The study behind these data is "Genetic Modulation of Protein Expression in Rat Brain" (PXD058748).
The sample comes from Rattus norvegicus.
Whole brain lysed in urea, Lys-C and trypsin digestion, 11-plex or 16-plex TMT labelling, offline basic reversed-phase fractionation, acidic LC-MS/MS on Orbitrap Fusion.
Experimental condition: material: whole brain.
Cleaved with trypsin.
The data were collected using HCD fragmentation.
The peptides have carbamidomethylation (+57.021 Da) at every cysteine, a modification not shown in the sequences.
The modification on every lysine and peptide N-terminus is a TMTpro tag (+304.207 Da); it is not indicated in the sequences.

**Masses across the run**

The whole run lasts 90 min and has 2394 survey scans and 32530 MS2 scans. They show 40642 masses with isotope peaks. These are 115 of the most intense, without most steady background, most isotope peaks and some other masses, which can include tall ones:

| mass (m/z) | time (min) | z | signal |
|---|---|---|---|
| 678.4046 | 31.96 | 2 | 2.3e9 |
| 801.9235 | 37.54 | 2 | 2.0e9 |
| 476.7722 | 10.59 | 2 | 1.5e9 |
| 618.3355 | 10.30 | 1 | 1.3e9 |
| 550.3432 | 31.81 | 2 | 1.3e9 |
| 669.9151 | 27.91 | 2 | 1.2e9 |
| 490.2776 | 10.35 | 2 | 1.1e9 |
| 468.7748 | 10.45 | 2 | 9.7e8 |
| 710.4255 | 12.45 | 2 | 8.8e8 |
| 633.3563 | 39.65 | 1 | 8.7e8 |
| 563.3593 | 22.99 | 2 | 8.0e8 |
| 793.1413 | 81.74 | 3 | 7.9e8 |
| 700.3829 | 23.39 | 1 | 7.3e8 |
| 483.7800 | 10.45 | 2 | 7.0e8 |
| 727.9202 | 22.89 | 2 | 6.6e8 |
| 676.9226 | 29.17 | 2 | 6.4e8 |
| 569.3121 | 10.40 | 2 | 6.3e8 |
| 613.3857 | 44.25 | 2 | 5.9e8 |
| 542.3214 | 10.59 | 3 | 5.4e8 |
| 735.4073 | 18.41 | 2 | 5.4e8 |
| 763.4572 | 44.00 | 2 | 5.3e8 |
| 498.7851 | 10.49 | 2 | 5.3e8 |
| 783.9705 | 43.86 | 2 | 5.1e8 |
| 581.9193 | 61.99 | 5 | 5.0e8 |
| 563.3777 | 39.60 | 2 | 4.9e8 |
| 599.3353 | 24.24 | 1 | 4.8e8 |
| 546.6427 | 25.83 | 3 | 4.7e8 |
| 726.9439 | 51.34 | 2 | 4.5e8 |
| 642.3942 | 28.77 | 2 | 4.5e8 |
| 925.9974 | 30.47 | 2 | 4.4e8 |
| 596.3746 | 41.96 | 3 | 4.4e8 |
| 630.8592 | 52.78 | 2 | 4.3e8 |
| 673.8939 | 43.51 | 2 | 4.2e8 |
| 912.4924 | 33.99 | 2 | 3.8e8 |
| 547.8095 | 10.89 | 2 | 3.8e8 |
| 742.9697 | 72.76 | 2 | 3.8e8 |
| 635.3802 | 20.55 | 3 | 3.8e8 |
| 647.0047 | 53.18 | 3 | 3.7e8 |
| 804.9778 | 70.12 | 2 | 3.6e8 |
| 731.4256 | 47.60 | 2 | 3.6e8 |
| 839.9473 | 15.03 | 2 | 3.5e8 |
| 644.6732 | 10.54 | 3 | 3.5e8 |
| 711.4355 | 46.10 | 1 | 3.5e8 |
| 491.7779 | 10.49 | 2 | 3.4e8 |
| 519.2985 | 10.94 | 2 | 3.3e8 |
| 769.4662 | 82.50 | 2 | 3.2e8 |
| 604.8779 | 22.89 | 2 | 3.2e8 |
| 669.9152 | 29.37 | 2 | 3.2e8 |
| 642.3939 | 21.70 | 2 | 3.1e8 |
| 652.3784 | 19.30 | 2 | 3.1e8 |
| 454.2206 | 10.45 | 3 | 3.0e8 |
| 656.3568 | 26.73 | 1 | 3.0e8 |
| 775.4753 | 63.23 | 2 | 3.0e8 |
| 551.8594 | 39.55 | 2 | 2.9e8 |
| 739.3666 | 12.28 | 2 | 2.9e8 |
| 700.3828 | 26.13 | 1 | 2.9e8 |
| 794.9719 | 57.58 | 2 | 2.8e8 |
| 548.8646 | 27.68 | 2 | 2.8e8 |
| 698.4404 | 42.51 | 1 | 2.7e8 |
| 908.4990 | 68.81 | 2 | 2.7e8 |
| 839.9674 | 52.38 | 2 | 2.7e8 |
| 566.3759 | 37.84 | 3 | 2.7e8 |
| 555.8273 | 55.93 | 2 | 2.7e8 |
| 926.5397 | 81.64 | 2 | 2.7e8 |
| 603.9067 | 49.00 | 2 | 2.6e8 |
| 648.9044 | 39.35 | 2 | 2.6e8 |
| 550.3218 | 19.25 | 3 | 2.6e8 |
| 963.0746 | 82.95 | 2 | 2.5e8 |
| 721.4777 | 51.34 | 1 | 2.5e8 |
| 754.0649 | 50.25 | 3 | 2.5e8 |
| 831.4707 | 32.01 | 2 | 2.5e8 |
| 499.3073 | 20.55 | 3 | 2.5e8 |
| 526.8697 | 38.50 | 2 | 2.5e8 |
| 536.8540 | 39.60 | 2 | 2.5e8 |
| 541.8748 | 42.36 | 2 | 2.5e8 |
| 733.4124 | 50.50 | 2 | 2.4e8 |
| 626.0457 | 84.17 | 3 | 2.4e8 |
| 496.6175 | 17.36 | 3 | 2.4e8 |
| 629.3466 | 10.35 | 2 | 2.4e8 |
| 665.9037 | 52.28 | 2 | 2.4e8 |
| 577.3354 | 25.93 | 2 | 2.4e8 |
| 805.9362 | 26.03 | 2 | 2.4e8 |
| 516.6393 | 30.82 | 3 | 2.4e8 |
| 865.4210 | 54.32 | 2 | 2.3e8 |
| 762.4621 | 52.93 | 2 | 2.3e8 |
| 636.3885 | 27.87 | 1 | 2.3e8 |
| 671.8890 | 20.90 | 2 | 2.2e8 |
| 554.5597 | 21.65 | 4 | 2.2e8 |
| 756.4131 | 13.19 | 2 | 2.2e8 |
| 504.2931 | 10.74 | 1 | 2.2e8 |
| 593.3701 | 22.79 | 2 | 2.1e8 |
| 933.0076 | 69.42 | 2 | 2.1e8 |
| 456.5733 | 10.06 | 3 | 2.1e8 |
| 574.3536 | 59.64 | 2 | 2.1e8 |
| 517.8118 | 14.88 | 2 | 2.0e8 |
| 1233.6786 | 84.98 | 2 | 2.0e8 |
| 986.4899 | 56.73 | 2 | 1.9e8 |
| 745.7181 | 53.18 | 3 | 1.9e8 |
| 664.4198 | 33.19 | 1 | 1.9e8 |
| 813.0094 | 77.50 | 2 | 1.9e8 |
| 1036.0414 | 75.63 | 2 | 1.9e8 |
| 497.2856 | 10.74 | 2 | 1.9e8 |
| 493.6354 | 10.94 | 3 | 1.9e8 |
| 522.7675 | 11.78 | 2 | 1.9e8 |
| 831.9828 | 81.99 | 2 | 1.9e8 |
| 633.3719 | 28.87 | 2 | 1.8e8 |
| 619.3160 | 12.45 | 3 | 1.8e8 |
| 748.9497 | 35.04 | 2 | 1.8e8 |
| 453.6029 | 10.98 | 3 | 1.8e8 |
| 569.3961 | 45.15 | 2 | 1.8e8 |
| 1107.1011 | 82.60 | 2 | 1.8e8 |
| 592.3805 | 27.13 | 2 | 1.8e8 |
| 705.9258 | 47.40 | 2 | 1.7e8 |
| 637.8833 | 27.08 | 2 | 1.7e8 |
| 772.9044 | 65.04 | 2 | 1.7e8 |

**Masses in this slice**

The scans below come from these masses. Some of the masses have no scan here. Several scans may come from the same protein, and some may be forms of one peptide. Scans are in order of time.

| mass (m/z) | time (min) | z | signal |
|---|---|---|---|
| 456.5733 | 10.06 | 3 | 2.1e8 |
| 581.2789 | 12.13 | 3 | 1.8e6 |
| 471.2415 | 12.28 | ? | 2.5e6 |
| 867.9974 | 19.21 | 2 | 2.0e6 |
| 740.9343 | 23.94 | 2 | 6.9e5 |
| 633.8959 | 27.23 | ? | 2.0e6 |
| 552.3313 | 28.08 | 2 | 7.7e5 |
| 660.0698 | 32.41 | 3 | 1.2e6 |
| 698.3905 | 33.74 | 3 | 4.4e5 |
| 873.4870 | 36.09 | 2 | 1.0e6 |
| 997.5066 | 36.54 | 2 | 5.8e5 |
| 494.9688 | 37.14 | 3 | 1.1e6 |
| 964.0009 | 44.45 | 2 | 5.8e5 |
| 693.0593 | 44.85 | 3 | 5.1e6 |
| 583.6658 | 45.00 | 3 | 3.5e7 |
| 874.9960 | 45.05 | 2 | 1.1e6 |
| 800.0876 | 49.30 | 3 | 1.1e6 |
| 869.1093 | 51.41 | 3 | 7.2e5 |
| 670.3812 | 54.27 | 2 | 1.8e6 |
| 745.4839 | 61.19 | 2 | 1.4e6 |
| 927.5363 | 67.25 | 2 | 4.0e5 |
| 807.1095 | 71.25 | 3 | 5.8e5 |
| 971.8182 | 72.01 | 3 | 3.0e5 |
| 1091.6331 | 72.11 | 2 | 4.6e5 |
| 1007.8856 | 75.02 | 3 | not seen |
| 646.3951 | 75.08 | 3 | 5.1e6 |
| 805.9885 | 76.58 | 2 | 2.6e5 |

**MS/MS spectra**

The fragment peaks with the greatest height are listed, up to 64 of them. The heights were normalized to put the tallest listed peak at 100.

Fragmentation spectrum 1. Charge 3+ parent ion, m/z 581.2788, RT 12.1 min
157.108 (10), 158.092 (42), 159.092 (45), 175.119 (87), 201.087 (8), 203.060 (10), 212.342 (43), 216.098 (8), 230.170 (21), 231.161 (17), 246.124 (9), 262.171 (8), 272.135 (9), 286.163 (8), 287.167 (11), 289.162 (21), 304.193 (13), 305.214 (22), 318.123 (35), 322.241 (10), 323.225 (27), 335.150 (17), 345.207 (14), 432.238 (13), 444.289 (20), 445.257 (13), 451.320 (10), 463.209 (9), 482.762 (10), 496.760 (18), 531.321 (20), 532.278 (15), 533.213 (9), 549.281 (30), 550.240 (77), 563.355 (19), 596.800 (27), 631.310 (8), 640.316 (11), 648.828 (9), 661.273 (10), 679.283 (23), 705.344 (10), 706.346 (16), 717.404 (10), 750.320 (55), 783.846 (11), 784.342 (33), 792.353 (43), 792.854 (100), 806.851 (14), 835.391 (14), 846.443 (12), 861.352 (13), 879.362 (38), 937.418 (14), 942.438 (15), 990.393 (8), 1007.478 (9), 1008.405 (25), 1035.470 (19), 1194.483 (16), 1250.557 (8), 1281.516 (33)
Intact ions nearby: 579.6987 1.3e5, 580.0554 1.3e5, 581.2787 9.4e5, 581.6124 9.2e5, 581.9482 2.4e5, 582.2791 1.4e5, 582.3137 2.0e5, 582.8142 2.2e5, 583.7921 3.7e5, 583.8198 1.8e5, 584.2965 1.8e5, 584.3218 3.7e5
Putative peptide: RSWEEAESQCR
Match confidence: almost certain
Close rivals: none found
Fragment annotation: 175.12 is y_1, 550.24 is y_4, 750.32 is y_6, 159.09 is W immonium, 158.09 is y_1-NH3, 879.36 is y_7, 318.12 is y_2-NH3, 1281.52 is y_10, 596.80 is b_7²⁺, 1008.41 is y_8, 679.28 is y_5, 305.21 is cleaved tag, 531.32 is b_2-NH3, 496.76 is b_5²⁺, 335.15 is y_2, 231.16 is b_1²⁺, 1194.48 is y_9, 532.28 is b_6²⁺, 861.35 is y_7-H2O, 432.24 is b_4²⁺, 846.44 is b_4-NH3, 640.32 is b_8²⁺, 717.40 is b_3-NH3, 157.11 is y_1-H2O, 661.27 is y_5-H2O, 533.21 is y_4-NH3, 463.21 is y_3, 631.31 is b_8-H2O²⁺, 990.39 is y_8-H2O, 201.09 is int. EA, 216.10 is int. SQ

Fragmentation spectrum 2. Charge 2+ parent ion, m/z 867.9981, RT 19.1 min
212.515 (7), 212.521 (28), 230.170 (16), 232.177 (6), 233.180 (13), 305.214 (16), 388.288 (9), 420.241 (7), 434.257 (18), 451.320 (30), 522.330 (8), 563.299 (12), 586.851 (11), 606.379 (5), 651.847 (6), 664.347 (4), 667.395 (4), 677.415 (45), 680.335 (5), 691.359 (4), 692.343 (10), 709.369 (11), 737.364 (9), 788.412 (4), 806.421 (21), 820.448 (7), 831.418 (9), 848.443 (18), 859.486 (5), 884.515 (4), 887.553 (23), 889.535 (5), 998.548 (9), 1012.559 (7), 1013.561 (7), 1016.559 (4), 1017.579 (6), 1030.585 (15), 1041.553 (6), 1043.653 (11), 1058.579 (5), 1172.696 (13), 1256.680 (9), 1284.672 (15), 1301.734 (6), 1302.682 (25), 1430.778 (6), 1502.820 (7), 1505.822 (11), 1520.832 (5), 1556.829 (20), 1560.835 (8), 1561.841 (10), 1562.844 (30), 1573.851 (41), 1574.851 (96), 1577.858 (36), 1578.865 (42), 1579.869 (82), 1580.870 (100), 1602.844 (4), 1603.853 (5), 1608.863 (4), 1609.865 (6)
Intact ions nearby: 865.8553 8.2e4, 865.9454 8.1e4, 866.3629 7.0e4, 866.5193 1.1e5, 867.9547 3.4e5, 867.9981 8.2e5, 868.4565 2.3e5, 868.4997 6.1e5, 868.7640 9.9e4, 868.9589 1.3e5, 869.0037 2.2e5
Putative peptide: EEERPLPEK
Match confidence: almost certain
Close rivals: none found
Fragment annotation: 677.42 is y_3, 451.32 is y_1, 887.55 is y_5, 434.26 is b_1, 848.44 is b_4, 305.21 is cleaved tag, 1284.67 is b_8, 1030.59 is a_6, 1172.70 is y_7, 563.30 is b_2, 586.85 is y_7²⁺, 1043.65 is y_6, 692.34 is b_3, 1256.68 is a_8, 831.42 is b_4-NH3, 522.33 is y_6²⁺, 820.45 is a_4, 1041.55 is b_6-NH3, 1301.73 is y_8, 1058.58 is b_6, 859.49 is precursor-NH3²⁺, 664.35 is a_3

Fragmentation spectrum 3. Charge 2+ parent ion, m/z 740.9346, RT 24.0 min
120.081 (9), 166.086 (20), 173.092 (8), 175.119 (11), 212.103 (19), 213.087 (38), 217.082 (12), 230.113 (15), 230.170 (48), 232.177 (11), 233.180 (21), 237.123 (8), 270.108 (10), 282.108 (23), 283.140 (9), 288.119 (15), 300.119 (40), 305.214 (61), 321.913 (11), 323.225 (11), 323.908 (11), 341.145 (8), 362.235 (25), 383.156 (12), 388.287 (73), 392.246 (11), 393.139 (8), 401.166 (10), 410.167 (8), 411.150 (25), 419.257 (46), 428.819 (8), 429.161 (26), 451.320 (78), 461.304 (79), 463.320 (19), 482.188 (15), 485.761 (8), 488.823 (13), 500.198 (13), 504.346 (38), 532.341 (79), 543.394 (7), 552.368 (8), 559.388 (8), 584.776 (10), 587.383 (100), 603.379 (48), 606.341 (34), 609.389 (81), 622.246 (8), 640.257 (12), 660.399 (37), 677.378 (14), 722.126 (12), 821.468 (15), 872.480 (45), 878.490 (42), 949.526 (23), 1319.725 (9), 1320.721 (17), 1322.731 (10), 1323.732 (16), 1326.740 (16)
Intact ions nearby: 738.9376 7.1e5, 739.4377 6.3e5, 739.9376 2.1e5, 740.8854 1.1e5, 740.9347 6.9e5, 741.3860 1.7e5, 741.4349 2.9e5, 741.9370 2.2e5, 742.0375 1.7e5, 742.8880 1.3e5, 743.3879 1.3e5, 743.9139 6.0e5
Putative peptide: GGLAGPDGTK
Match confidence: almost certain
Close rivals: none found
Fragment annotation: 609.39 is y_3, 532.34 is b_3, 451.32 is y_1, 305.21 is cleaved tag, 603.38 is b_4, 419.26 is b_2, 872.48 is b_7, 878.49 is y_6, 504.35 is a_3, 660.40 is b_5, 362.24 is b_1, 949.53 is y_7, 821.47 is y_5, 270.11 is int. GPD, 552.37 is y_2, 341.15 is int. AGPD

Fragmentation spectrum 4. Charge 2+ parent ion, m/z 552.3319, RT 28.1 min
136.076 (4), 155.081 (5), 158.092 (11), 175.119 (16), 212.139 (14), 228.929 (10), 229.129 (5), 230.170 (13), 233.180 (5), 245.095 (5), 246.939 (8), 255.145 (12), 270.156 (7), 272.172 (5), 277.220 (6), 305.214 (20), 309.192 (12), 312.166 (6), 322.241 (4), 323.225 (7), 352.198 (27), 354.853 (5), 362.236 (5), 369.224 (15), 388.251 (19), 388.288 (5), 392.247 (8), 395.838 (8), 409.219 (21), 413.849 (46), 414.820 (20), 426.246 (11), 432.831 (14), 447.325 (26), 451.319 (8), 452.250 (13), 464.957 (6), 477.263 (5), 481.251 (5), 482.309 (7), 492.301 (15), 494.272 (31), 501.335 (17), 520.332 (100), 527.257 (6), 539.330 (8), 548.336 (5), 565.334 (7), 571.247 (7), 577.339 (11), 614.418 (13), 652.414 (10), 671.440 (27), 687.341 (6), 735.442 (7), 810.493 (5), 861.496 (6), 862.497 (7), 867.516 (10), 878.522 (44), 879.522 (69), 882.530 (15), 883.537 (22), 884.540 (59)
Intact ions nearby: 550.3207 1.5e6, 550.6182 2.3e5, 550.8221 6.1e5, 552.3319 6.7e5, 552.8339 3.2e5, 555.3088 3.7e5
Putative peptide: M[+15.9949]LLGPPR
Match confidence: about even
Close rivals: M[+15.9949]IIGPPR (about even)
Fragment annotation, assuming the first: 520.33 is precursor-CH4SO²⁺, 352.20 is y_3-NH3, 671.44 is b_4-CH4SO, 409.22 is y_4-NH3, 305.21 is cleaved tag, 501.34 is b_2-CH4SO, 175.12 is y_1, 369.22 is y_3, 614.42 is b_3-CH4SO, 452.25 is b_1, 255.15 is y_2-NH3, 158.09 is y_1-NH3, 426.25 is y_4, 652.41 is y_6, 539.33 is y_5, 735.44 is b_4, 565.33 is b_2, 272.17 is y_2

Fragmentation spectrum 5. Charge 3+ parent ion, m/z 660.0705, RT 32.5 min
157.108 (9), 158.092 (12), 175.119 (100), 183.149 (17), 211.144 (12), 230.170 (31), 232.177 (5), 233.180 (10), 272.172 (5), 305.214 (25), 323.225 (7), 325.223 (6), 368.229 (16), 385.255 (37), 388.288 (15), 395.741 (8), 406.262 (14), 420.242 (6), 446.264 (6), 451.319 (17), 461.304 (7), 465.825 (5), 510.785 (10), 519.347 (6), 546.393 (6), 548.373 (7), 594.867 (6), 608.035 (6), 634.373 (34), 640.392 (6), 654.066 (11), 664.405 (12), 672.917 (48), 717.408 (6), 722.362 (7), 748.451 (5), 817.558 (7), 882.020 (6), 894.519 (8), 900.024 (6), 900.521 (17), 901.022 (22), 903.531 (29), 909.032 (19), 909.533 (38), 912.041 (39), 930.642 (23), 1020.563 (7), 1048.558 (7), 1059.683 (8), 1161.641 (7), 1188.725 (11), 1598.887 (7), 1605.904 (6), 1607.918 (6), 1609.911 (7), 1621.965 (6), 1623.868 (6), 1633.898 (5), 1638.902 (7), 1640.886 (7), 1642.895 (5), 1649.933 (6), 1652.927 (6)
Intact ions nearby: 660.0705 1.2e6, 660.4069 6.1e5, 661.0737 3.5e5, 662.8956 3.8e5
Putative peptide: TLDREELKPIR
Match confidence: almost certain
Close rivals: none found
Fragment annotation: 175.12 is y_1, 672.92 is y_8²⁺, 385.26 is y_3, 634.37 is b_3, 305.21 is cleaved tag, 930.64 is y_5, 183.15 is int. PI-CO, 368.23 is y_3-NH3, 406.26 is b_1, 211.14 is int. PI, 158.09 is y_1-NH3, 664.41 is y_8-NH3²⁺, 1188.73 is y_7, 654.07 is precursor-H2O³⁺, 157.11 is y_1-H2O, 1059.68 is y_6, 395.74 is b_4²⁺, 817.56 is y_4, 1161.64 is b_7, 1020.56 is a_6, 1048.56 is b_6, 594.87 is y_7²⁺, 546.39 is int. LK, 519.35 is b_2, 465.83 is y_5²⁺

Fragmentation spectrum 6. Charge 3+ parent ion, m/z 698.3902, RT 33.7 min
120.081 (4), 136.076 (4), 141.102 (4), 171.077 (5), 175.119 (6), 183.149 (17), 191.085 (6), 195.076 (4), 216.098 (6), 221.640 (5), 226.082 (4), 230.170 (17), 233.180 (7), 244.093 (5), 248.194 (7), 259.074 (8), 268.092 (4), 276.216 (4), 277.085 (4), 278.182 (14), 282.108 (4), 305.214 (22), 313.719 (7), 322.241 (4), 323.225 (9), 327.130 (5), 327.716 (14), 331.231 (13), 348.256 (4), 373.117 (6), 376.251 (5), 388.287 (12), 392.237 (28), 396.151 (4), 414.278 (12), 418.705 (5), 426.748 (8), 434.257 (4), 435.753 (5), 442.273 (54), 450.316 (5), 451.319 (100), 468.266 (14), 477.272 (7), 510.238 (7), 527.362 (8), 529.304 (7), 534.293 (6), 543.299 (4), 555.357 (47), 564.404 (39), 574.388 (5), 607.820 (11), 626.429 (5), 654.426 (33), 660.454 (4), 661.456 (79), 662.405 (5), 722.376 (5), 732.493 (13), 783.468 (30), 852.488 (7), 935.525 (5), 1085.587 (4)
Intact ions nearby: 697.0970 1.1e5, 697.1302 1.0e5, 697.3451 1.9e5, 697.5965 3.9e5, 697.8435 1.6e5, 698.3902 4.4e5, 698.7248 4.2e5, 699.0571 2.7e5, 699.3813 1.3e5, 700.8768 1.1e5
Putative peptide: HLVESTNEM[+15.9949]APLK
Match confidence: almost certain
Close rivals: none found
Fragment annotation: 451.32 is y_1, 661.46 is y_3, 442.27 is b_1, 555.36 is b_2, 564.40 is y_2, 654.43 is b_3, 783.47 is b_4, 392.24 is b_4²⁺, 305.21 is cleaved tag, 278.18 is b_2²⁺, 327.72 is b_3²⁺, 732.49 is y_4, 331.23 is y_3²⁺, 414.28 is a_1, 607.82 is b_8²⁺, 426.75 is b_5-H2O²⁺, 527.36 is a_2, 259.07 is int. EM[+15.9949]-H2O, 852.49 is b_5-H2O, 477.27 is b_6-H2O²⁺, 216.10 is int. TN, 534.29 is b_7-H2O²⁺, 244.09 is int. NE, 626.43 is a_3, 221.64 is b_1²⁺, 435.75 is b_5²⁺, 1085.59 is b_7, 277.09 is int. EM[+15.9949], 226.08 is int. NE-H2O, 543.30 is b_7²⁺

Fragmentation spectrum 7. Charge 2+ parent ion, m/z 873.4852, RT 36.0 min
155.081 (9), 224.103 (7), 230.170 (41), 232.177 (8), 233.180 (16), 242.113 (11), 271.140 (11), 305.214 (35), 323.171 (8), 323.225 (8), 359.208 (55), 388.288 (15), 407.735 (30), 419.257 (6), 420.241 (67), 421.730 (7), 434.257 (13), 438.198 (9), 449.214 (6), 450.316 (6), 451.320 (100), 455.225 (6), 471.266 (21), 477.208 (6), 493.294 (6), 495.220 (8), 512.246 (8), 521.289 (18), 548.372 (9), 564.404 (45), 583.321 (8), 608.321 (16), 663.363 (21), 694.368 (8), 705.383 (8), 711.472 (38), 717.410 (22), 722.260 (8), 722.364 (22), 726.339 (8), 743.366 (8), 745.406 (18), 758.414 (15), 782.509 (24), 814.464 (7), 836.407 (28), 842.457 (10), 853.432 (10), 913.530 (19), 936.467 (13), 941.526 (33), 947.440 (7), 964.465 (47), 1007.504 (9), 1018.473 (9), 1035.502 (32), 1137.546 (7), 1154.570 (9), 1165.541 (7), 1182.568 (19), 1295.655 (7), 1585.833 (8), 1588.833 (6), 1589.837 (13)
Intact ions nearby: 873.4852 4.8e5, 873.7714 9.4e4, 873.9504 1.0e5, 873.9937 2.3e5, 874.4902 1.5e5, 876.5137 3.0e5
Putative peptide: DTSNNQAFLK
Match confidence: almost certain
Close rivals: none found
Fragment annotation: 451.32 is y_1, 420.24 is b_1, 964.47 is b_6, 564.40 is y_2, 711.47 is y_3, 305.21 is cleaved tag, 1035.50 is b_7, 836.41 is b_5, 782.51 is y_4, 722.36 is b_4, 1182.57 is b_8, 521.29 is b_2, 608.32 is b_3, 936.47 is a_6, 1154.57 is a_8, 1007.50 is a_7, 1018.47 is b_7-NH3, 694.37 is a_4, 1295.66 is b_9, 1165.54 is b_8-NH3, 947.44 is b_6-NH3, 493.29 is a_2

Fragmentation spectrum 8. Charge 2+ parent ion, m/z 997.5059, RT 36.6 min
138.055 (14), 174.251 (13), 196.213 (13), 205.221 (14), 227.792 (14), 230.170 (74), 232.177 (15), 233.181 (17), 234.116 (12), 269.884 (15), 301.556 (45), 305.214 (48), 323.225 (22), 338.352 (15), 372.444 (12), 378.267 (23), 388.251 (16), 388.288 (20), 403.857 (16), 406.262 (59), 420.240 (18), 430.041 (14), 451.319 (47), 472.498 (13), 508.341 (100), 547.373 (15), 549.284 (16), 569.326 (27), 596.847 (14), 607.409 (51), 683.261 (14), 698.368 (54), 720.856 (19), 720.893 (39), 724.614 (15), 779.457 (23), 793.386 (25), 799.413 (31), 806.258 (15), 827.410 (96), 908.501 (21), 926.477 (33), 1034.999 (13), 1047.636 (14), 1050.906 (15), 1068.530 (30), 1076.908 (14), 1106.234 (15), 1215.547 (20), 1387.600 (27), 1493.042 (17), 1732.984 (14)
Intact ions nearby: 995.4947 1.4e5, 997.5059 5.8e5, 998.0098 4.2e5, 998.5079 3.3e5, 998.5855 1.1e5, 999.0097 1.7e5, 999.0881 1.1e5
Putative peptide: TYEEVCEGDVGK
Match confidence: almost certain
Close rivals: none found
Fragment annotation: 508.34 is y_2, 827.41 is b_4, 406.26 is b_1, 698.37 is b_3, 607.41 is y_3, 305.21 is cleaved tag, 451.32 is y_1, 926.48 is b_5, 799.41 is a_4, 1068.53 is y_7, 1387.60 is b_9, 569.33 is b_2, 779.46 is y_5, 378.27 is a_1, 908.50 is y_6, 1215.55 is b_7

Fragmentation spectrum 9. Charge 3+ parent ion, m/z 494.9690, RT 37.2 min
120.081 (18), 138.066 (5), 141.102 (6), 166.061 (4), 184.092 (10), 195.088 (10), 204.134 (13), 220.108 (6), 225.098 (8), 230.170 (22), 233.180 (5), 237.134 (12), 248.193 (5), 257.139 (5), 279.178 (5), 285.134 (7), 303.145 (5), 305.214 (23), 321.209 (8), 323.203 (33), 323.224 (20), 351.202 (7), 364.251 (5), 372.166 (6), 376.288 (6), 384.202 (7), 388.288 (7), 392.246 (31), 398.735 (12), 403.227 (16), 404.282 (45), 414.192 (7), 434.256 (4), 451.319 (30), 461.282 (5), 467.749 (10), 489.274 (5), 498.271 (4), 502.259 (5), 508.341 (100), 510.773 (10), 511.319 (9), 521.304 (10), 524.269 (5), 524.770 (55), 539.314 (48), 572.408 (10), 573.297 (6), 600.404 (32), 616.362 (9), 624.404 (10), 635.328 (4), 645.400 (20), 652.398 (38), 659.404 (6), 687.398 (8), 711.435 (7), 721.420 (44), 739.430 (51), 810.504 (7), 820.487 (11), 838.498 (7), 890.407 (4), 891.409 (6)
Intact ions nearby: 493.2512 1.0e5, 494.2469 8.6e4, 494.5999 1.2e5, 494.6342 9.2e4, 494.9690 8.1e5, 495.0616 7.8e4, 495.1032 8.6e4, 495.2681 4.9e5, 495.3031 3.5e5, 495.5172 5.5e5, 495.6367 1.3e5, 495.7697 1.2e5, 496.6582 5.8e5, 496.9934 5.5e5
Putative peptide: SFLSVHGK
Match confidence: almost certain
Close rivals: none found
Fragment annotation: 508.34 is y_2, 739.43 is b_4, 539.31 is b_2, 721.42 is b_4-H2O, 652.40 is b_3, 323.20 is y_3²⁺, 392.25 is b_1, 451.32 is y_1, 305.21 is cleaved tag, 645.40 is y_3, 120.08 is F immonium, 237.13 is int. VH, 820.49 is b_5-H2O, 195.09 is int. HG, 624.40 is a_3, 521.30 is b_2-H2O, 511.32 is a_2, 810.50 is a_5, 838.50 is b_5, 711.44 is a_4, 364.25 is a_1

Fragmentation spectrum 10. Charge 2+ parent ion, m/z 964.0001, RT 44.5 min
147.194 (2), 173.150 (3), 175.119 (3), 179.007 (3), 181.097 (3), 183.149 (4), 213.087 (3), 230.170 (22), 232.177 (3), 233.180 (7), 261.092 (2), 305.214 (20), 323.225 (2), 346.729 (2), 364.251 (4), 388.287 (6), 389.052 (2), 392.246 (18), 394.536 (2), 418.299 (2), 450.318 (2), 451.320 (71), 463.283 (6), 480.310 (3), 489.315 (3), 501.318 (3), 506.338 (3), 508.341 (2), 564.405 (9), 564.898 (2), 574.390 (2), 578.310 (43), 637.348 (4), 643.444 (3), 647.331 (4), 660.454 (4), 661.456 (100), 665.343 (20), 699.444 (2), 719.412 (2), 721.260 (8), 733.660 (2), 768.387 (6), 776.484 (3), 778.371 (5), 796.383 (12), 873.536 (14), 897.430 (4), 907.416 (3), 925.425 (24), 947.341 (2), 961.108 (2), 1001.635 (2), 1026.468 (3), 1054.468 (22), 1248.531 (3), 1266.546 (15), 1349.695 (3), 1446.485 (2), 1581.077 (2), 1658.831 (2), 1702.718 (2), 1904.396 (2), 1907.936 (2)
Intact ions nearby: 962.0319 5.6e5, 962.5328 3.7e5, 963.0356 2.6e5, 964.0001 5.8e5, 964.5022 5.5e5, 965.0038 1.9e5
Putative peptide: SADSMEEPDPLK
Match confidence: almost certain
Close rivals: none found
Fragment annotation: 661.46 is y_3, 451.32 is y_1, 578.31 is b_3, 925.43 is b_6, 1054.47 is b_7, 305.21 is cleaved tag, 665.34 is b_4, 392.25 is b_1, 1266.55 is b_9, 873.54 is y_5, 796.38 is b_5, 564.41 is y_2, 463.28 is b_2, 768.39 is y_11²⁺, 778.37 is b_5-H2O, 364.25 is a_1, 897.43 is a_6, 637.35 is a_4, 647.33 is b_4-H2O, 643.44 is y_3-H2O, 1026.47 is a_7, 907.42 is b_6-H2O, 776.48 is y_4, 213.09 is int. PD, 1349.70 is y_9, 1248.53 is b_9-H2O, 261.09 is int. ME

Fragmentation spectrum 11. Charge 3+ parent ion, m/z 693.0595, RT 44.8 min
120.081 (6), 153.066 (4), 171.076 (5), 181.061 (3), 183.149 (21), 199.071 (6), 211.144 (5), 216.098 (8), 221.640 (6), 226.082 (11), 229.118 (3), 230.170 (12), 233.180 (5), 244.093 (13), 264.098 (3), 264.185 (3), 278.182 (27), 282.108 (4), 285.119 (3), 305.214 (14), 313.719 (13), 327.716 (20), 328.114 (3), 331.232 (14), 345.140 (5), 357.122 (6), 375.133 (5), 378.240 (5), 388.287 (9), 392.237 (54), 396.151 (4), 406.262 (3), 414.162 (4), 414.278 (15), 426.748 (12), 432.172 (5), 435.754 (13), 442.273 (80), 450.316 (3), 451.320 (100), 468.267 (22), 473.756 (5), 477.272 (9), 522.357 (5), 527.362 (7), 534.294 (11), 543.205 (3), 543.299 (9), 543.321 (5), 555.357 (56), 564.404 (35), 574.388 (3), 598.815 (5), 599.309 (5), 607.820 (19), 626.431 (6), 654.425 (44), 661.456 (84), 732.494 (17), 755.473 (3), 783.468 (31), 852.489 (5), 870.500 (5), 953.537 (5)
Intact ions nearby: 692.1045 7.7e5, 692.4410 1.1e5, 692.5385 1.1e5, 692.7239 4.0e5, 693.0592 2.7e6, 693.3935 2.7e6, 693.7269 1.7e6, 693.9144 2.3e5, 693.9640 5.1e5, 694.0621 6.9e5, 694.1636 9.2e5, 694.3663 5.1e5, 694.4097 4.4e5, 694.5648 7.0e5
Against scan 6, the neutral mass is about 15.99 Da lighter. Recurring here: scan 6's b_5²⁺, b_7²⁺, b_8²⁺, y_1, y_2, y_3, y_3²⁺ and y_4.
Putative peptide: HLVESTNEMAPLK
Match confidence: almost certain
Close rivals: none found
Fragment annotation: 451.32 is y_1, 661.46 is y_3, 442.27 is b_1, 555.36 is b_2, 392.24 is b_4²⁺, 654.43 is b_3, 564.40 is y_2, 783.47 is b_4, 278.18 is b_2²⁺, 183.15 is int. PL-CO, 327.72 is b_3²⁺, 607.82 is b_8²⁺, 732.49 is y_4, 414.28 is a_1, 305.21 is cleaved tag, 331.23 is y_3²⁺, 244.09 is int. NE, 435.75 is b_5²⁺, 426.75 is b_5-H2O²⁺, 226.08 is int. NE-H2O, 534.29 is b_7-H2O²⁺, 477.27 is b_6-H2O²⁺, 543.30 is b_7²⁺, 216.10 is int. TN, 527.36 is a_2, 357.12 is int. NEM-H2O, 626.43 is a_3, 221.64 is b_1²⁺, 870.50 is b_5, 852.49 is b_5-H2O, 432.17 is int. ESTN, 345.14 is int. TNE, 211.14 is int. PL, 598.82 is b_8-H2O²⁺, 599.31 is b_8-NH3²⁺, 375.13 is int. NEM, 953.54 is b_6-H2O, 229.12 is int. VE, 755.47 is a_4

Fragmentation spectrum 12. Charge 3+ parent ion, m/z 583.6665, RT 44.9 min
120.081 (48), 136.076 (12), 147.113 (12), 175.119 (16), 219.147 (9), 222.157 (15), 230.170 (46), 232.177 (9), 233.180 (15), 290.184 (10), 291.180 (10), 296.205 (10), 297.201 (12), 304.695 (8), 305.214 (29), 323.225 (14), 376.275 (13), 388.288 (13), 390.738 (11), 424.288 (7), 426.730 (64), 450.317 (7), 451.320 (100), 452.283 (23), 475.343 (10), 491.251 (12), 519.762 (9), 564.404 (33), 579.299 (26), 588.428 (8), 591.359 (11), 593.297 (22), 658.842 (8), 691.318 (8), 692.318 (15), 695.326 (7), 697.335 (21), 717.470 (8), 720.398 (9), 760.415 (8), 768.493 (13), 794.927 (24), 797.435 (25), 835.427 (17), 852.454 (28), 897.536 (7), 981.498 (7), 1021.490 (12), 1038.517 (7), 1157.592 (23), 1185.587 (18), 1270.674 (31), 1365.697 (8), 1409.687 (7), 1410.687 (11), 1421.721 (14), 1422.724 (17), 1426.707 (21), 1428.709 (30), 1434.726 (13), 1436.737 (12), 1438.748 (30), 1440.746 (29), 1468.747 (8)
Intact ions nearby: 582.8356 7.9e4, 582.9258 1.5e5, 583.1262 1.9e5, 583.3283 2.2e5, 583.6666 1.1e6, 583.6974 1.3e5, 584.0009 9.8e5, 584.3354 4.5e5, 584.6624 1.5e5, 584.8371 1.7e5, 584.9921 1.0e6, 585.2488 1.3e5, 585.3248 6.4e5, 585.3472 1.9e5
Putative peptide: FREDEGFIK
Match confidence: almost certain
Close rivals: none found
Fragment annotation: 451.32 is y_1, 426.73 is b_4²⁺, 120.08 is F immonium, 564.40 is y_2, 305.21 is cleaved tag, 852.45 is b_4, 1157.59 is a_7, 452.28 is b_1, 593.30 is b_7²⁺, 1185.59 is b_7, 835.43 is b_4-NH3, 768.49 is y_4, 491.25 is b_5²⁺, 1021.49 is b_6-NH3, 591.36 is b_2-NH3, 519.76 is b_6²⁺, 720.40 is b_3-NH3, 304.70 is b_2²⁺, 1038.52 is b_6, 897.54 is y_5, 981.50 is b_5, 424.29 is a_1

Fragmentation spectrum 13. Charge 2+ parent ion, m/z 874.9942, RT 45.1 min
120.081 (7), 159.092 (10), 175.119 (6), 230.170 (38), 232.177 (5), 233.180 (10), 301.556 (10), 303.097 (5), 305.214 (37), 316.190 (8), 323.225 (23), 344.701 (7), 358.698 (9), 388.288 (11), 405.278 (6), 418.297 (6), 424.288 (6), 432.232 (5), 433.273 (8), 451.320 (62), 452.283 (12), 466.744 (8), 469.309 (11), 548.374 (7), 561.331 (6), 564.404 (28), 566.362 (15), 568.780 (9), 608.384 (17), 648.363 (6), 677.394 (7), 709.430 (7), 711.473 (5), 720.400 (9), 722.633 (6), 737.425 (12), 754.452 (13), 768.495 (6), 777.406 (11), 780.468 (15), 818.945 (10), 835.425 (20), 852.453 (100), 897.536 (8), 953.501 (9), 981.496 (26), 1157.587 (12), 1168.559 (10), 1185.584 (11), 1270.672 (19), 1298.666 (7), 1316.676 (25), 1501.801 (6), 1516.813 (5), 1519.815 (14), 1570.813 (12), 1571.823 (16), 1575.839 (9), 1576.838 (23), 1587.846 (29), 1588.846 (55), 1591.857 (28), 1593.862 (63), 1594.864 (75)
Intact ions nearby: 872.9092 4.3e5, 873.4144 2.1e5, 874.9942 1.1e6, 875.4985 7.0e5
The same neutral mass as scan 12, at another charge and at about the same time. Recurring here: scan 12's b_1, b_4, b_5, b_7, y_1, y_2, y_4 and y_5.
Putative peptide: FREDEGFIK
Match confidence: almost certain
Close rivals: none found
Fragment annotation: 852.45 is b_4, 451.32 is y_1, 305.21 is cleaved tag, 564.40 is y_2, 981.50 is b_5, 835.43 is b_4-NH3, 1270.67 is a_8, 608.38 is b_2, 1157.59 is a_7, 452.28 is b_1, 737.43 is b_3, 1185.58 is b_7, 1168.56 is b_7-NH3, 953.50 is a_5, 720.40 is b_3-NH3, 897.54 is y_5, 1298.67 is b_8, 709.43 is a_3, 120.08 is F immonium, 424.29 is a_1, 768.50 is y_4, 711.47 is y_3

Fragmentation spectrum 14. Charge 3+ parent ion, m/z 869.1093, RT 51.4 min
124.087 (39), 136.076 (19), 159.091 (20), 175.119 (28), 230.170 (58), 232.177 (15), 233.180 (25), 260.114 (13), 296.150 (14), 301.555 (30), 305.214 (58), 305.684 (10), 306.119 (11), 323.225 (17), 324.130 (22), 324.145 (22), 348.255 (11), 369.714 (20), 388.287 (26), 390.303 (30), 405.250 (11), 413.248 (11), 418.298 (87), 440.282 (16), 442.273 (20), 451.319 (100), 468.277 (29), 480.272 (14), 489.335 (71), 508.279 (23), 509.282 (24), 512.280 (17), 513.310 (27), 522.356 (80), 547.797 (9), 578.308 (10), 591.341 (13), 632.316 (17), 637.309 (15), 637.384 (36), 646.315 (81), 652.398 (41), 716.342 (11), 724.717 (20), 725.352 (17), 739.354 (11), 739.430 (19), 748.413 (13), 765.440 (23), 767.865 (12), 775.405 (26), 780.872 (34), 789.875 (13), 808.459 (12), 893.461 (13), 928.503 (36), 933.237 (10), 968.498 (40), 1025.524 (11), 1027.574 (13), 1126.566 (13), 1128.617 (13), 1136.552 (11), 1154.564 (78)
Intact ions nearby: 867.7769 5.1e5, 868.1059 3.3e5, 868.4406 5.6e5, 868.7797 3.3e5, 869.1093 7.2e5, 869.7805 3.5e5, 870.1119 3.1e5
Putative peptide: LAYSNDGEHWTVYQDAK
Match confidence: almost certain
Close rivals: none found
Fragment annotation: 451.32 is y_1, 418.30 is b_1, 646.32 is b_9²⁺, 522.36 is y_2, 1154.56 is b_8, 489.34 is b_2, 305.21 is cleaved tag, 652.40 is b_3, 968.50 is b_6, 637.38 is y_3, 928.50 is y_5, 780.87 is b_11-H2O²⁺, 390.30 is a_1, 765.44 is y_4, 324.15 is int. HW, 324.13 is int. GEH, 159.09 is W immonium, 136.08 is Y immonium, 739.43 is b_4, 637.31 is b_9-H2O²⁺, 296.15 is int. HW-CO, 1128.62 is y_7, 1126.57 is a_8, 789.88 is b_11²⁺, 1027.57 is y_6, 748.41 is y_4-NH3, 739.35 is b_10²⁺, 1025.52 is b_7, 1136.55 is b_8-H2O, 306.12 is int. GEH-H2O

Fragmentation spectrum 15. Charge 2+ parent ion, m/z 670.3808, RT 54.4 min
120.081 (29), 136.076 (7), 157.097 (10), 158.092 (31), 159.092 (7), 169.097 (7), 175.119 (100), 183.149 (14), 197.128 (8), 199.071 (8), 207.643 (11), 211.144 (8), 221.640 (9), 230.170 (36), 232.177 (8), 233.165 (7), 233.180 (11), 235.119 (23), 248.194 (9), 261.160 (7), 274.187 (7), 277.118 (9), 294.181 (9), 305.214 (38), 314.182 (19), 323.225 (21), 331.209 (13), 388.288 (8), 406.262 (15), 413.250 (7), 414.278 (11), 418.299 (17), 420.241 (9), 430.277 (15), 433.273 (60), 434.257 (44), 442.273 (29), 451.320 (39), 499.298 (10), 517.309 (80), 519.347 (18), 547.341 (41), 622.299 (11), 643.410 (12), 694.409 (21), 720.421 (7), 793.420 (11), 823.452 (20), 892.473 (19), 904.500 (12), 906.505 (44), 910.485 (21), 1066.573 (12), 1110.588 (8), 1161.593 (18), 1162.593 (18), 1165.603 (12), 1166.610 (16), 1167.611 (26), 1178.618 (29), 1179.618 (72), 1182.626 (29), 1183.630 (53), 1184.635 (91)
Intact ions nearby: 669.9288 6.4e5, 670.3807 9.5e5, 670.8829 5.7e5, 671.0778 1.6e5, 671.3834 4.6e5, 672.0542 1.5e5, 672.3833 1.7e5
Putative peptide: ELFESVGVR
Match confidence: almost certain
Close rivals: none found
Fragment annotation: 175.12 is y_1, 517.31 is y_5, 906.51 is y_8, 434.26 is b_1, 547.34 is b_2, 305.21 is cleaved tag, 158.09 is y_1-NH3, 120.08 is F immonium, 910.49 is b_5, 694.41 is b_3, 823.45 is b_4, 314.18 is y_3-NH3, 892.47 is b_5-H2O, 519.35 is a_2, 430.28 is y_4, 406.26 is a_1, 331.21 is y_3, 1066.57 is b_7, 793.42 is y_7, 157.10 is int. VG, 499.30 is y_5-H2O, 277.12 is int. FE, 233.17 is int. LF-CO, 274.19 is y_2, 413.25 is y_4-NH3, 261.16 is int. LF

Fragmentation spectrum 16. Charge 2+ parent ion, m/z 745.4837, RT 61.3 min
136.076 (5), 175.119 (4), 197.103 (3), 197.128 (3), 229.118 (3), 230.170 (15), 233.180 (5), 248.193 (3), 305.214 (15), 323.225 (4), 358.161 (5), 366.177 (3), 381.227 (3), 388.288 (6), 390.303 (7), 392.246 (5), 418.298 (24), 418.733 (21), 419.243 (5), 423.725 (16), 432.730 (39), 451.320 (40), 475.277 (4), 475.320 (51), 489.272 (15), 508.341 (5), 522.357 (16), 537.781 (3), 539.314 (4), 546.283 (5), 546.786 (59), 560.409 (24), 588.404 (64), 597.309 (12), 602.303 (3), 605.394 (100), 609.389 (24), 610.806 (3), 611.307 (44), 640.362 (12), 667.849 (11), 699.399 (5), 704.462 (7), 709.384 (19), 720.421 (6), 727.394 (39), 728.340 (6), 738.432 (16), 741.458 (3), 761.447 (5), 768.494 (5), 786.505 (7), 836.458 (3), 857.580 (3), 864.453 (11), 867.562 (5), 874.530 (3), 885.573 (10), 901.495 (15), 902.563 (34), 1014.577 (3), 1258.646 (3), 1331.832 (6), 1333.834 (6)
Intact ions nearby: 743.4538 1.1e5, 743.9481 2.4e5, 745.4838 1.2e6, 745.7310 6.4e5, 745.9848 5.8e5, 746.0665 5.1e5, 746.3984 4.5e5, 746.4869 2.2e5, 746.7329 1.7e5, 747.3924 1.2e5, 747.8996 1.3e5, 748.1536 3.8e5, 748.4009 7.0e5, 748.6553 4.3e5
Putative peptide: LGIPTVPGK
Match confidence: almost certain
Close rivals: none found
Fragment annotation: 605.39 is y_3, 588.40 is b_3, 475.32 is b_2, 451.32 is y_1, 902.56 is y_6, 560.41 is a_3, 418.30 is b_1, 305.21 is cleaved tag, 885.57 is b_6, 390.30 is a_1, 786.51 is b_5, 704.46 is y_4, 867.56 is b_6-H2O, 768.49 is b_5-H2O, 508.34 is y_2, 857.58 is a_6, 197.13 is int. VP

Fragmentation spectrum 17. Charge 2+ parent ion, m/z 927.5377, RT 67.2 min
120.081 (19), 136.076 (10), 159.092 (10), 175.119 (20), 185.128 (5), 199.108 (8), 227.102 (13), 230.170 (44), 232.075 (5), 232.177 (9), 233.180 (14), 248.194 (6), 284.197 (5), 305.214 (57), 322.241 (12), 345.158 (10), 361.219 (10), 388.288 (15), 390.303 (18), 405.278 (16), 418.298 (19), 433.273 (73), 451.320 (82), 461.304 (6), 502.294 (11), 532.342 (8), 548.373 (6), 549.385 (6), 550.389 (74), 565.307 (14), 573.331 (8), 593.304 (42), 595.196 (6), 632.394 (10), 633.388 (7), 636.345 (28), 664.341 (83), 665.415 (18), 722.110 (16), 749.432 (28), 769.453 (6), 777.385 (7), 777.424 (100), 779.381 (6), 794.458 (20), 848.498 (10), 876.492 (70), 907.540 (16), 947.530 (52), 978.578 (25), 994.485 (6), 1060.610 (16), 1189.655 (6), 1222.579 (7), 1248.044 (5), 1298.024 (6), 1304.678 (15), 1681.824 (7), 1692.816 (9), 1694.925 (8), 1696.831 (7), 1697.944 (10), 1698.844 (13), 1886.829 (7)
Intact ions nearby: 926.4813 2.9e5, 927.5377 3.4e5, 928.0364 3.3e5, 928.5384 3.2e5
Putative peptide: QCALVALEDVK
Match confidence: almost certain
Close rivals: none found
Fragment annotation: 777.42 is b_4, 664.34 is b_3, 451.32 is y_1, 550.39 is y_2, 433.27 is b_1, 876.49 is b_5, 305.21 is cleaved tag, 947.53 is b_6, 593.30 is b_2, 636.35 is a_3, 749.43 is a_4, 978.58 is y_6, 794.46 is y_4, 665.42 is y_3, 405.28 is a_1, 907.54 is y_5, 1060.61 is b_7, 1304.68 is b_9, 565.31 is a_2, 848.50 is a_5, 345.16 is int. CAL, 1189.66 is b_8, 232.08 is int. CA, 185.13 is int. AL, 284.20 is int. ALV

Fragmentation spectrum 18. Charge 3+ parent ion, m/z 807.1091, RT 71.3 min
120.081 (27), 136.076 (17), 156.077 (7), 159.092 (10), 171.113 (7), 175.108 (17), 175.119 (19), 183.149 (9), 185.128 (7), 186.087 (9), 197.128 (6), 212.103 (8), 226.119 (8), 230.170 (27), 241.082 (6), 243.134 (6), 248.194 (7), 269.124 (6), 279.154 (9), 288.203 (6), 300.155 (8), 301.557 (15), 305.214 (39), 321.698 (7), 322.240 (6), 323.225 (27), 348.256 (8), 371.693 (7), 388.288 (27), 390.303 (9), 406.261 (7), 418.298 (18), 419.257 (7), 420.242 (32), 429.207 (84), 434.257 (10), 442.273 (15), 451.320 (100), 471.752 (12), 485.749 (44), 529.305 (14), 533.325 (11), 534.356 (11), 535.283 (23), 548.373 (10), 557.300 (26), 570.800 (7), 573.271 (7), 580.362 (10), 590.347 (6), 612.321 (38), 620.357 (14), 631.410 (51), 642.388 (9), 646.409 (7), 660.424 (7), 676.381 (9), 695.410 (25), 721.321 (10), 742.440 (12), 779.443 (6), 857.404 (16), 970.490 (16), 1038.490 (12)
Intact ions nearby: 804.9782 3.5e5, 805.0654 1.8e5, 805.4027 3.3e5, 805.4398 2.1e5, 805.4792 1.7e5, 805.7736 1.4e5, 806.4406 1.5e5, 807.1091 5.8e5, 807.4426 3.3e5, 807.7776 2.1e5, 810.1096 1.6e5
Putative peptide: HNADDIVATALAVEPM[+15.9949]K
Match confidence: almost certain
Close rivals: none found
Fragment annotation: 451.32 is y_1, 429.21 is b_5²⁺, 631.41 is y_3-CH4SO, 485.75 is b_6²⁺, 305.21 is cleaved tag, 612.32 is b_9-H2O²⁺, 695.41 is y_3, 535.28 is b_7²⁺, 970.49 is b_6, 857.40 is b_5, 442.27 is b_1, 534.36 is y_2-CH4SO, 300.16 is int. AVE, 371.69 is b_4²⁺, 570.80 is b_8²⁺

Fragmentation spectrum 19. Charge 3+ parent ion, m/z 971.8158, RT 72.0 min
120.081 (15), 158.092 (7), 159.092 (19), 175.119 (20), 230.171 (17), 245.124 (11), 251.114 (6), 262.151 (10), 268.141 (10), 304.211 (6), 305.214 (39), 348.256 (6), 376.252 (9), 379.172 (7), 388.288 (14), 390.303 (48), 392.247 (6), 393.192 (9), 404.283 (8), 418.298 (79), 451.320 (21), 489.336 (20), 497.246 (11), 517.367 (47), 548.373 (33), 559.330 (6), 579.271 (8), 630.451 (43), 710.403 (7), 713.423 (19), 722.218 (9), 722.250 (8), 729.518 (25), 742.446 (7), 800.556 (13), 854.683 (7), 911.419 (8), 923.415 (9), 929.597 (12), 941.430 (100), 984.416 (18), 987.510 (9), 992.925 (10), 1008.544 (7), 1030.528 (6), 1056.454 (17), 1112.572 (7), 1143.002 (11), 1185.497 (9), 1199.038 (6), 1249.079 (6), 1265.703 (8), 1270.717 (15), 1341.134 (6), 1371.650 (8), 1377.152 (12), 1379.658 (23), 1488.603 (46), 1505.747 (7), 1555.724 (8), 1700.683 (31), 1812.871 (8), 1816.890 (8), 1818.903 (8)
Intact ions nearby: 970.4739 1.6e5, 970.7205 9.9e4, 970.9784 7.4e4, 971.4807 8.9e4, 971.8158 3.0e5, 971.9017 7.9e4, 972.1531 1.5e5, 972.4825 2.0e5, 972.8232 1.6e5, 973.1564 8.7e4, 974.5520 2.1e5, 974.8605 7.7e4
Putative peptide: IVLVAEQRPDSSEEDSFQWMSR
Match confidence: almost certain
Close rivals: none found
Fragment annotation: 941.43 is y_7, 418.30 is b_1, 390.30 is a_1, 517.37 is b_2, 1488.60 is y_12, 630.45 is b_3, 305.21 is cleaved tag, 1700.68 is y_14, 729.52 is b_4, 175.12 is y_1, 713.42 is b_10²⁺, 159.09 is W immonium, 984.42 is y_16-NH3²⁺, 1056.45 is y_8, 120.08 is F immonium, 800.56 is b_5, 929.60 is b_6, 497.25 is int. QRPD, 245.12 is y_2-NH3, 992.93 is y_16²⁺, 262.15 is y_2, 923.42 is y_7-H2O, 1185.50 is y_9, 393.19 is y_3, 579.27 is y_4, 158.09 is y_1-NH3, 1199.04 is y_20²⁺, 1030.53 is b_16²⁺

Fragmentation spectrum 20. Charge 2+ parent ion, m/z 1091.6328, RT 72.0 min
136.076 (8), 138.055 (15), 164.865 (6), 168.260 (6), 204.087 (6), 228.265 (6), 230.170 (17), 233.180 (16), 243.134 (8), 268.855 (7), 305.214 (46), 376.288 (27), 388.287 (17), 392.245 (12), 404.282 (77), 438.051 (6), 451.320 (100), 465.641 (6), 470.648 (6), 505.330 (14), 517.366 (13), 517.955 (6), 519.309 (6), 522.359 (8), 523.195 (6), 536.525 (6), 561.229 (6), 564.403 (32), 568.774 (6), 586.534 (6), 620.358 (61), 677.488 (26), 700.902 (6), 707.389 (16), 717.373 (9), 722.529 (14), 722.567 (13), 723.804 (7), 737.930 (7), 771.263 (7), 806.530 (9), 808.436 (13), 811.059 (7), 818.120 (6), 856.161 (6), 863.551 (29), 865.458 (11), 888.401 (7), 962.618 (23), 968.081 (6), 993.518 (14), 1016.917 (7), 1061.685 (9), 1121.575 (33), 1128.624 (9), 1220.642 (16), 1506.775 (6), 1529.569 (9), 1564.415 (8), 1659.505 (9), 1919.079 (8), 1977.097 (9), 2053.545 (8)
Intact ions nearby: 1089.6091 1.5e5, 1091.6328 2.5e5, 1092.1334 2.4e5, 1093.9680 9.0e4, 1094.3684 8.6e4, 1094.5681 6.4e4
Putative peptide: VTDSTGQQVVGELLK
Match confidence: almost certain
Close rivals: none found
Fragment annotation: 451.32 is y_1, 404.28 is b_1, 620.36 is b_3, 305.21 is cleaved tag, 1121.58 is b_8, 564.40 is y_2, 863.55 is y_5, 376.29 is a_1, 677.49 is y_3, 962.62 is y_6, 1220.64 is b_9, 707.39 is b_4, 505.33 is b_2, 993.52 is b_7, 808.44 is b_5, 865.46 is b_6, 806.53 is y_4, 1061.69 is y_7, 243.13 is int. EL

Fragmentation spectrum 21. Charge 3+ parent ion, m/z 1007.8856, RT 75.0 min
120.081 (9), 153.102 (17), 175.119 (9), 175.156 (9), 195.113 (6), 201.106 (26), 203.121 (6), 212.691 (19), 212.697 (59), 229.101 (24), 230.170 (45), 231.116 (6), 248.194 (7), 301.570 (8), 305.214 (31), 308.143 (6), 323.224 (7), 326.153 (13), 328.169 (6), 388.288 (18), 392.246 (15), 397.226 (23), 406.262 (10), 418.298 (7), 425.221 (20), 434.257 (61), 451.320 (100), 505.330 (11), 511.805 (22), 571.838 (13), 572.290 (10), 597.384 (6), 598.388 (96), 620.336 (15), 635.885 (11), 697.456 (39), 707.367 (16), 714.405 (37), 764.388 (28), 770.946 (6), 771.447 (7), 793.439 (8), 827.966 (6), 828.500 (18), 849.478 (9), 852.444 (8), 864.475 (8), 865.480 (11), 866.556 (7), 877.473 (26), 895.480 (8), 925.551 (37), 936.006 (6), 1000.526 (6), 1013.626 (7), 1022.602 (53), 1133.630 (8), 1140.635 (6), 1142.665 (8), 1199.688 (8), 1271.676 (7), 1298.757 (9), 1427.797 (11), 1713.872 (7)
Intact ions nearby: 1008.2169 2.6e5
Putative peptide: EKFEGVELNTDEPPMVFK
Match confidence: almost certain
Close rivals: none found
Fragment annotation: 451.32 is y_1, 598.39 is y_2, 434.26 is b_1, 1022.60 is y_6, 697.46 is y_3, 925.55 is y_5, 714.41 is b_7²⁺, 305.21 is cleaved tag, 201.11 is int. PM-CO, 229.10 is int. PM, 511.81 is y_6²⁺, 425.22 is int. PPMV, 828.50 is y_4, 326.15 is int. PPM, 571.84 is b_4²⁺, 1427.80 is b_7, 406.26 is a_1, 572.29 is int. PPMVF, 1298.76 is b_6, 120.08 is F immonium, 1133.63 is y_7-H2O, 1142.67 is b_4, 1199.69 is b_5, 866.56 is b_2, 771.45 is b_8²⁺ 13C, 1013.63 is b_3, 203.12 is int. MV-CO, 1000.53 is b_12²⁺, 231.12 is int. MV, 770.95 is b_8²⁺, 827.97 is b_9²⁺, 936.01 is b_11²⁺, 328.17 is int. PMV, 195.11 is int. PP

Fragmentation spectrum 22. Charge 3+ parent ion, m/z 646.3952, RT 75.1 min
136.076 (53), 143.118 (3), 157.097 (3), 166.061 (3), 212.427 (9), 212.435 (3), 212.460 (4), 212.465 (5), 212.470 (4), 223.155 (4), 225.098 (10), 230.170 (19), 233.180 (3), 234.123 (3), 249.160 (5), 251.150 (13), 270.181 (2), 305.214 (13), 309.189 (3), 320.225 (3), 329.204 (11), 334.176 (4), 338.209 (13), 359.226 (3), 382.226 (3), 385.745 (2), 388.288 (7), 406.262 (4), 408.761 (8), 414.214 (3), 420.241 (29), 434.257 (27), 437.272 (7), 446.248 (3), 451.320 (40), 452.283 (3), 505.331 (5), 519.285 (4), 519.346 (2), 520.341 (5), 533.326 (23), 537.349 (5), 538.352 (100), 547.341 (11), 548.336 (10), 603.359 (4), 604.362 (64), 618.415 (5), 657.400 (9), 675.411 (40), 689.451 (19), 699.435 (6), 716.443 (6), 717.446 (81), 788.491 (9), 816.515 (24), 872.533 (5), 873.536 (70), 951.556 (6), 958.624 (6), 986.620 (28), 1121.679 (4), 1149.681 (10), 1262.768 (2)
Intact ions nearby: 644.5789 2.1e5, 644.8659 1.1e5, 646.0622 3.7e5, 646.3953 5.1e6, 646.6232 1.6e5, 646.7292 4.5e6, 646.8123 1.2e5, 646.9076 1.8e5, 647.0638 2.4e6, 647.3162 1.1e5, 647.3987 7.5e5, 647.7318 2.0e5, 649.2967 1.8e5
Putative peptide: ELGIVGLYLHSK
Match confidence: almost certain
Close rivals: none found
Fragment annotation: 538.35 is y_2, 717.45 is b_4, 873.54 is b_6, 604.36 is b_3, 136.08 is Y immonium, 675.41 is y_3, 451.32 is y_1, 986.62 is b_7, 434.26 is b_1, 816.52 is b_5, 689.45 is a_4, 251.15 is int. LH, 305.21 is cleaved tag, 338.21 is y_3²⁺, 547.34 is b_2, 329.20 is y_3-H2O²⁺, 1149.68 is b_8, 225.10 is int. HS, 788.49 is y_4, 657.40 is y_3-H2O, 958.62 is a_7, 699.44 is b_4-H2O, 951.56 is y_5, 520.34 is y_2-H2O, 406.26 is a_1, 223.16 is int. LH-CO, 334.18 is int. GLY, 414.21 is int. YLH, 157.10 is int. VG, 519.35 is a_2, 1262.77 is b_9, 270.18 is int. GIV, 385.75 is y_4-H2O²⁺

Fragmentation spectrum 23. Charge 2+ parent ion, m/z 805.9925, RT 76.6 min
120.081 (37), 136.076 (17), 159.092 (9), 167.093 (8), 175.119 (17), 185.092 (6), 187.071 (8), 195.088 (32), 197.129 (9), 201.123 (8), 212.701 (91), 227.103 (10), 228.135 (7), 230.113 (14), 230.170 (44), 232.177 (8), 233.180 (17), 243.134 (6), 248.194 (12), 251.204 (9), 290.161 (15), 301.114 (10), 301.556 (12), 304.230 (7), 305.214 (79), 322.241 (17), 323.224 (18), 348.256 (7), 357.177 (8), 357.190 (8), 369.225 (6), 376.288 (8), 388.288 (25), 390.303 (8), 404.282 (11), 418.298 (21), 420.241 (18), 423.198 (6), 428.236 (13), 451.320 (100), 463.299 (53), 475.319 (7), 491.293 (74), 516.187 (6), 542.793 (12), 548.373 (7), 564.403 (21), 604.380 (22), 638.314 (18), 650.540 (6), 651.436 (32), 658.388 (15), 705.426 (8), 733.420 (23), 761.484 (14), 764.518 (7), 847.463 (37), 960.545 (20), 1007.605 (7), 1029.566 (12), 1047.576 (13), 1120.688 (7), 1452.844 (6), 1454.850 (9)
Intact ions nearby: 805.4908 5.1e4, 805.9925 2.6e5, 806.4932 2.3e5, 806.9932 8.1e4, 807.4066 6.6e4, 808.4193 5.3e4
Putative peptide: WLENISLK
Match confidence: almost certain
Close rivals: none found
Fragment annotation: 451.32 is y_1, 305.21 is cleaved tag, 491.29 is b_1, 463.30 is a_1, 847.46 is b_4, 651.44 is y_3, 733.42 is b_3, 604.38 is b_2, 564.40 is y_2, 960.55 is b_5, 1047.58 is b_6, 1029.57 is b_6-H2O, 159.09 is W immonium, 705.43 is a_3, 357.18 is int. LEN, 764.52 is y_4, 1007.61 is y_6, 1120.69 is y_7

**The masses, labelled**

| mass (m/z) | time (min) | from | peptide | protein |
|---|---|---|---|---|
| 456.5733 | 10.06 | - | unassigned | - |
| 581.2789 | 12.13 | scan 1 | RSWEEAESQCR | Bcan |
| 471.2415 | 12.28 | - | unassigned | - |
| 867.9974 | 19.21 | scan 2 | EEERPLPEK | Kcna1 |
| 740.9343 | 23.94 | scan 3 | GGLAGPDGTK | Herc2 |
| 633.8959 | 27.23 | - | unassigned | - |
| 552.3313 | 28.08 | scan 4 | M[+15.9949]LLGPPR (I or L uncertain) | Ube2v2 |
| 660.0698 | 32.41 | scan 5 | TLDREELKPIR | Cpt1a |
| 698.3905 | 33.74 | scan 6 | HLVESTNEM[+15.9949]APLK | Uggt1 |
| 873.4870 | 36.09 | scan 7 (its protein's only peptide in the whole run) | DTSNNQAFLK | Igh-6 (rests on one peptide) |
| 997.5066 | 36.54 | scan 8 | TYEEVCEGDVGK | Herc2 |
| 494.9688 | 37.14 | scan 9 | SFLSVHGK | Uggt1 |
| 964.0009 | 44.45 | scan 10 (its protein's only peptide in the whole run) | SADSMEEPDPLK | Jcad (rests on one peptide) |
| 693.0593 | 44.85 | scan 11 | HLVESTNEMAPLK | Uggt1 |
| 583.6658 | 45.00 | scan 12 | FREDEGFIK | Kcna1 (or a close relative) |
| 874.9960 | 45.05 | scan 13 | FREDEGFIK | Kcna1 (or a close relative) |
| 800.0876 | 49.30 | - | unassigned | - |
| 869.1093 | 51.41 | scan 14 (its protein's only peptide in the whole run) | LAYSNDGEHWTVYQDAK | Edil3 (rests on one peptide) |
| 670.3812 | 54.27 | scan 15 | ELFESVGVR | Sacs |
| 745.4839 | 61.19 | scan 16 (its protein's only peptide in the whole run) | LGIPTVPGK | Pick1 (rests on one peptide) |
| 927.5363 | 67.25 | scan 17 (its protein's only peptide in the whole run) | QCALVALEDVK | Pfkfb2 (rests on one peptide) |
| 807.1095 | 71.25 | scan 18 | HNADDIVATALAVEPM[+15.9949]K | Dip2c |
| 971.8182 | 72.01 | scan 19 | IVLVAEQRPDSSEEDSFQWMSR | a variant or close relative of Dip2c |
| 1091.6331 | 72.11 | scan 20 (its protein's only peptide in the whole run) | VTDSTGQQVVGELLK | Wdr35 (rests on one peptide) |
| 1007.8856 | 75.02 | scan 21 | EKFEGVELNTDEPPMVFK | Usp14 |
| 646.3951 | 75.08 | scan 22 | ELGIVGLYLHSK | Map4 |
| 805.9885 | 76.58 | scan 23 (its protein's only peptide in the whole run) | WLENISLK | Tfb1m (rests on one peptide) |

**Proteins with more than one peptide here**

- Scans 2, 12 and 13: 2 peptides of Potassium voltage-gated channel subfamily A member 1 (Kcna1, P10499). These scans cover residues 130-147 of its 495 residues. 1 of the peptides could also come from a close relative.
- Scans 3 and 8: 2 peptides of E3 ubiquitin-protein ligase HERC2 (Herc2, A0A0G2JUC9). These scans cover residues 2583-2594 and 4434-4443 of its 4836 residues.
- Scans 6, 9 and 11: 2 peptides of UDP-glucose:glycoprotein glucosyltransferase 1 (Uggt1, Q9JLA3). These scans cover residues 149-156 and 307-319 of its 1551 residues.
- Scans 18 and 19: 2 peptides of Disco-interacting protein 2 homolog C (Dip2c, D3ZZB0) or of its close relatives.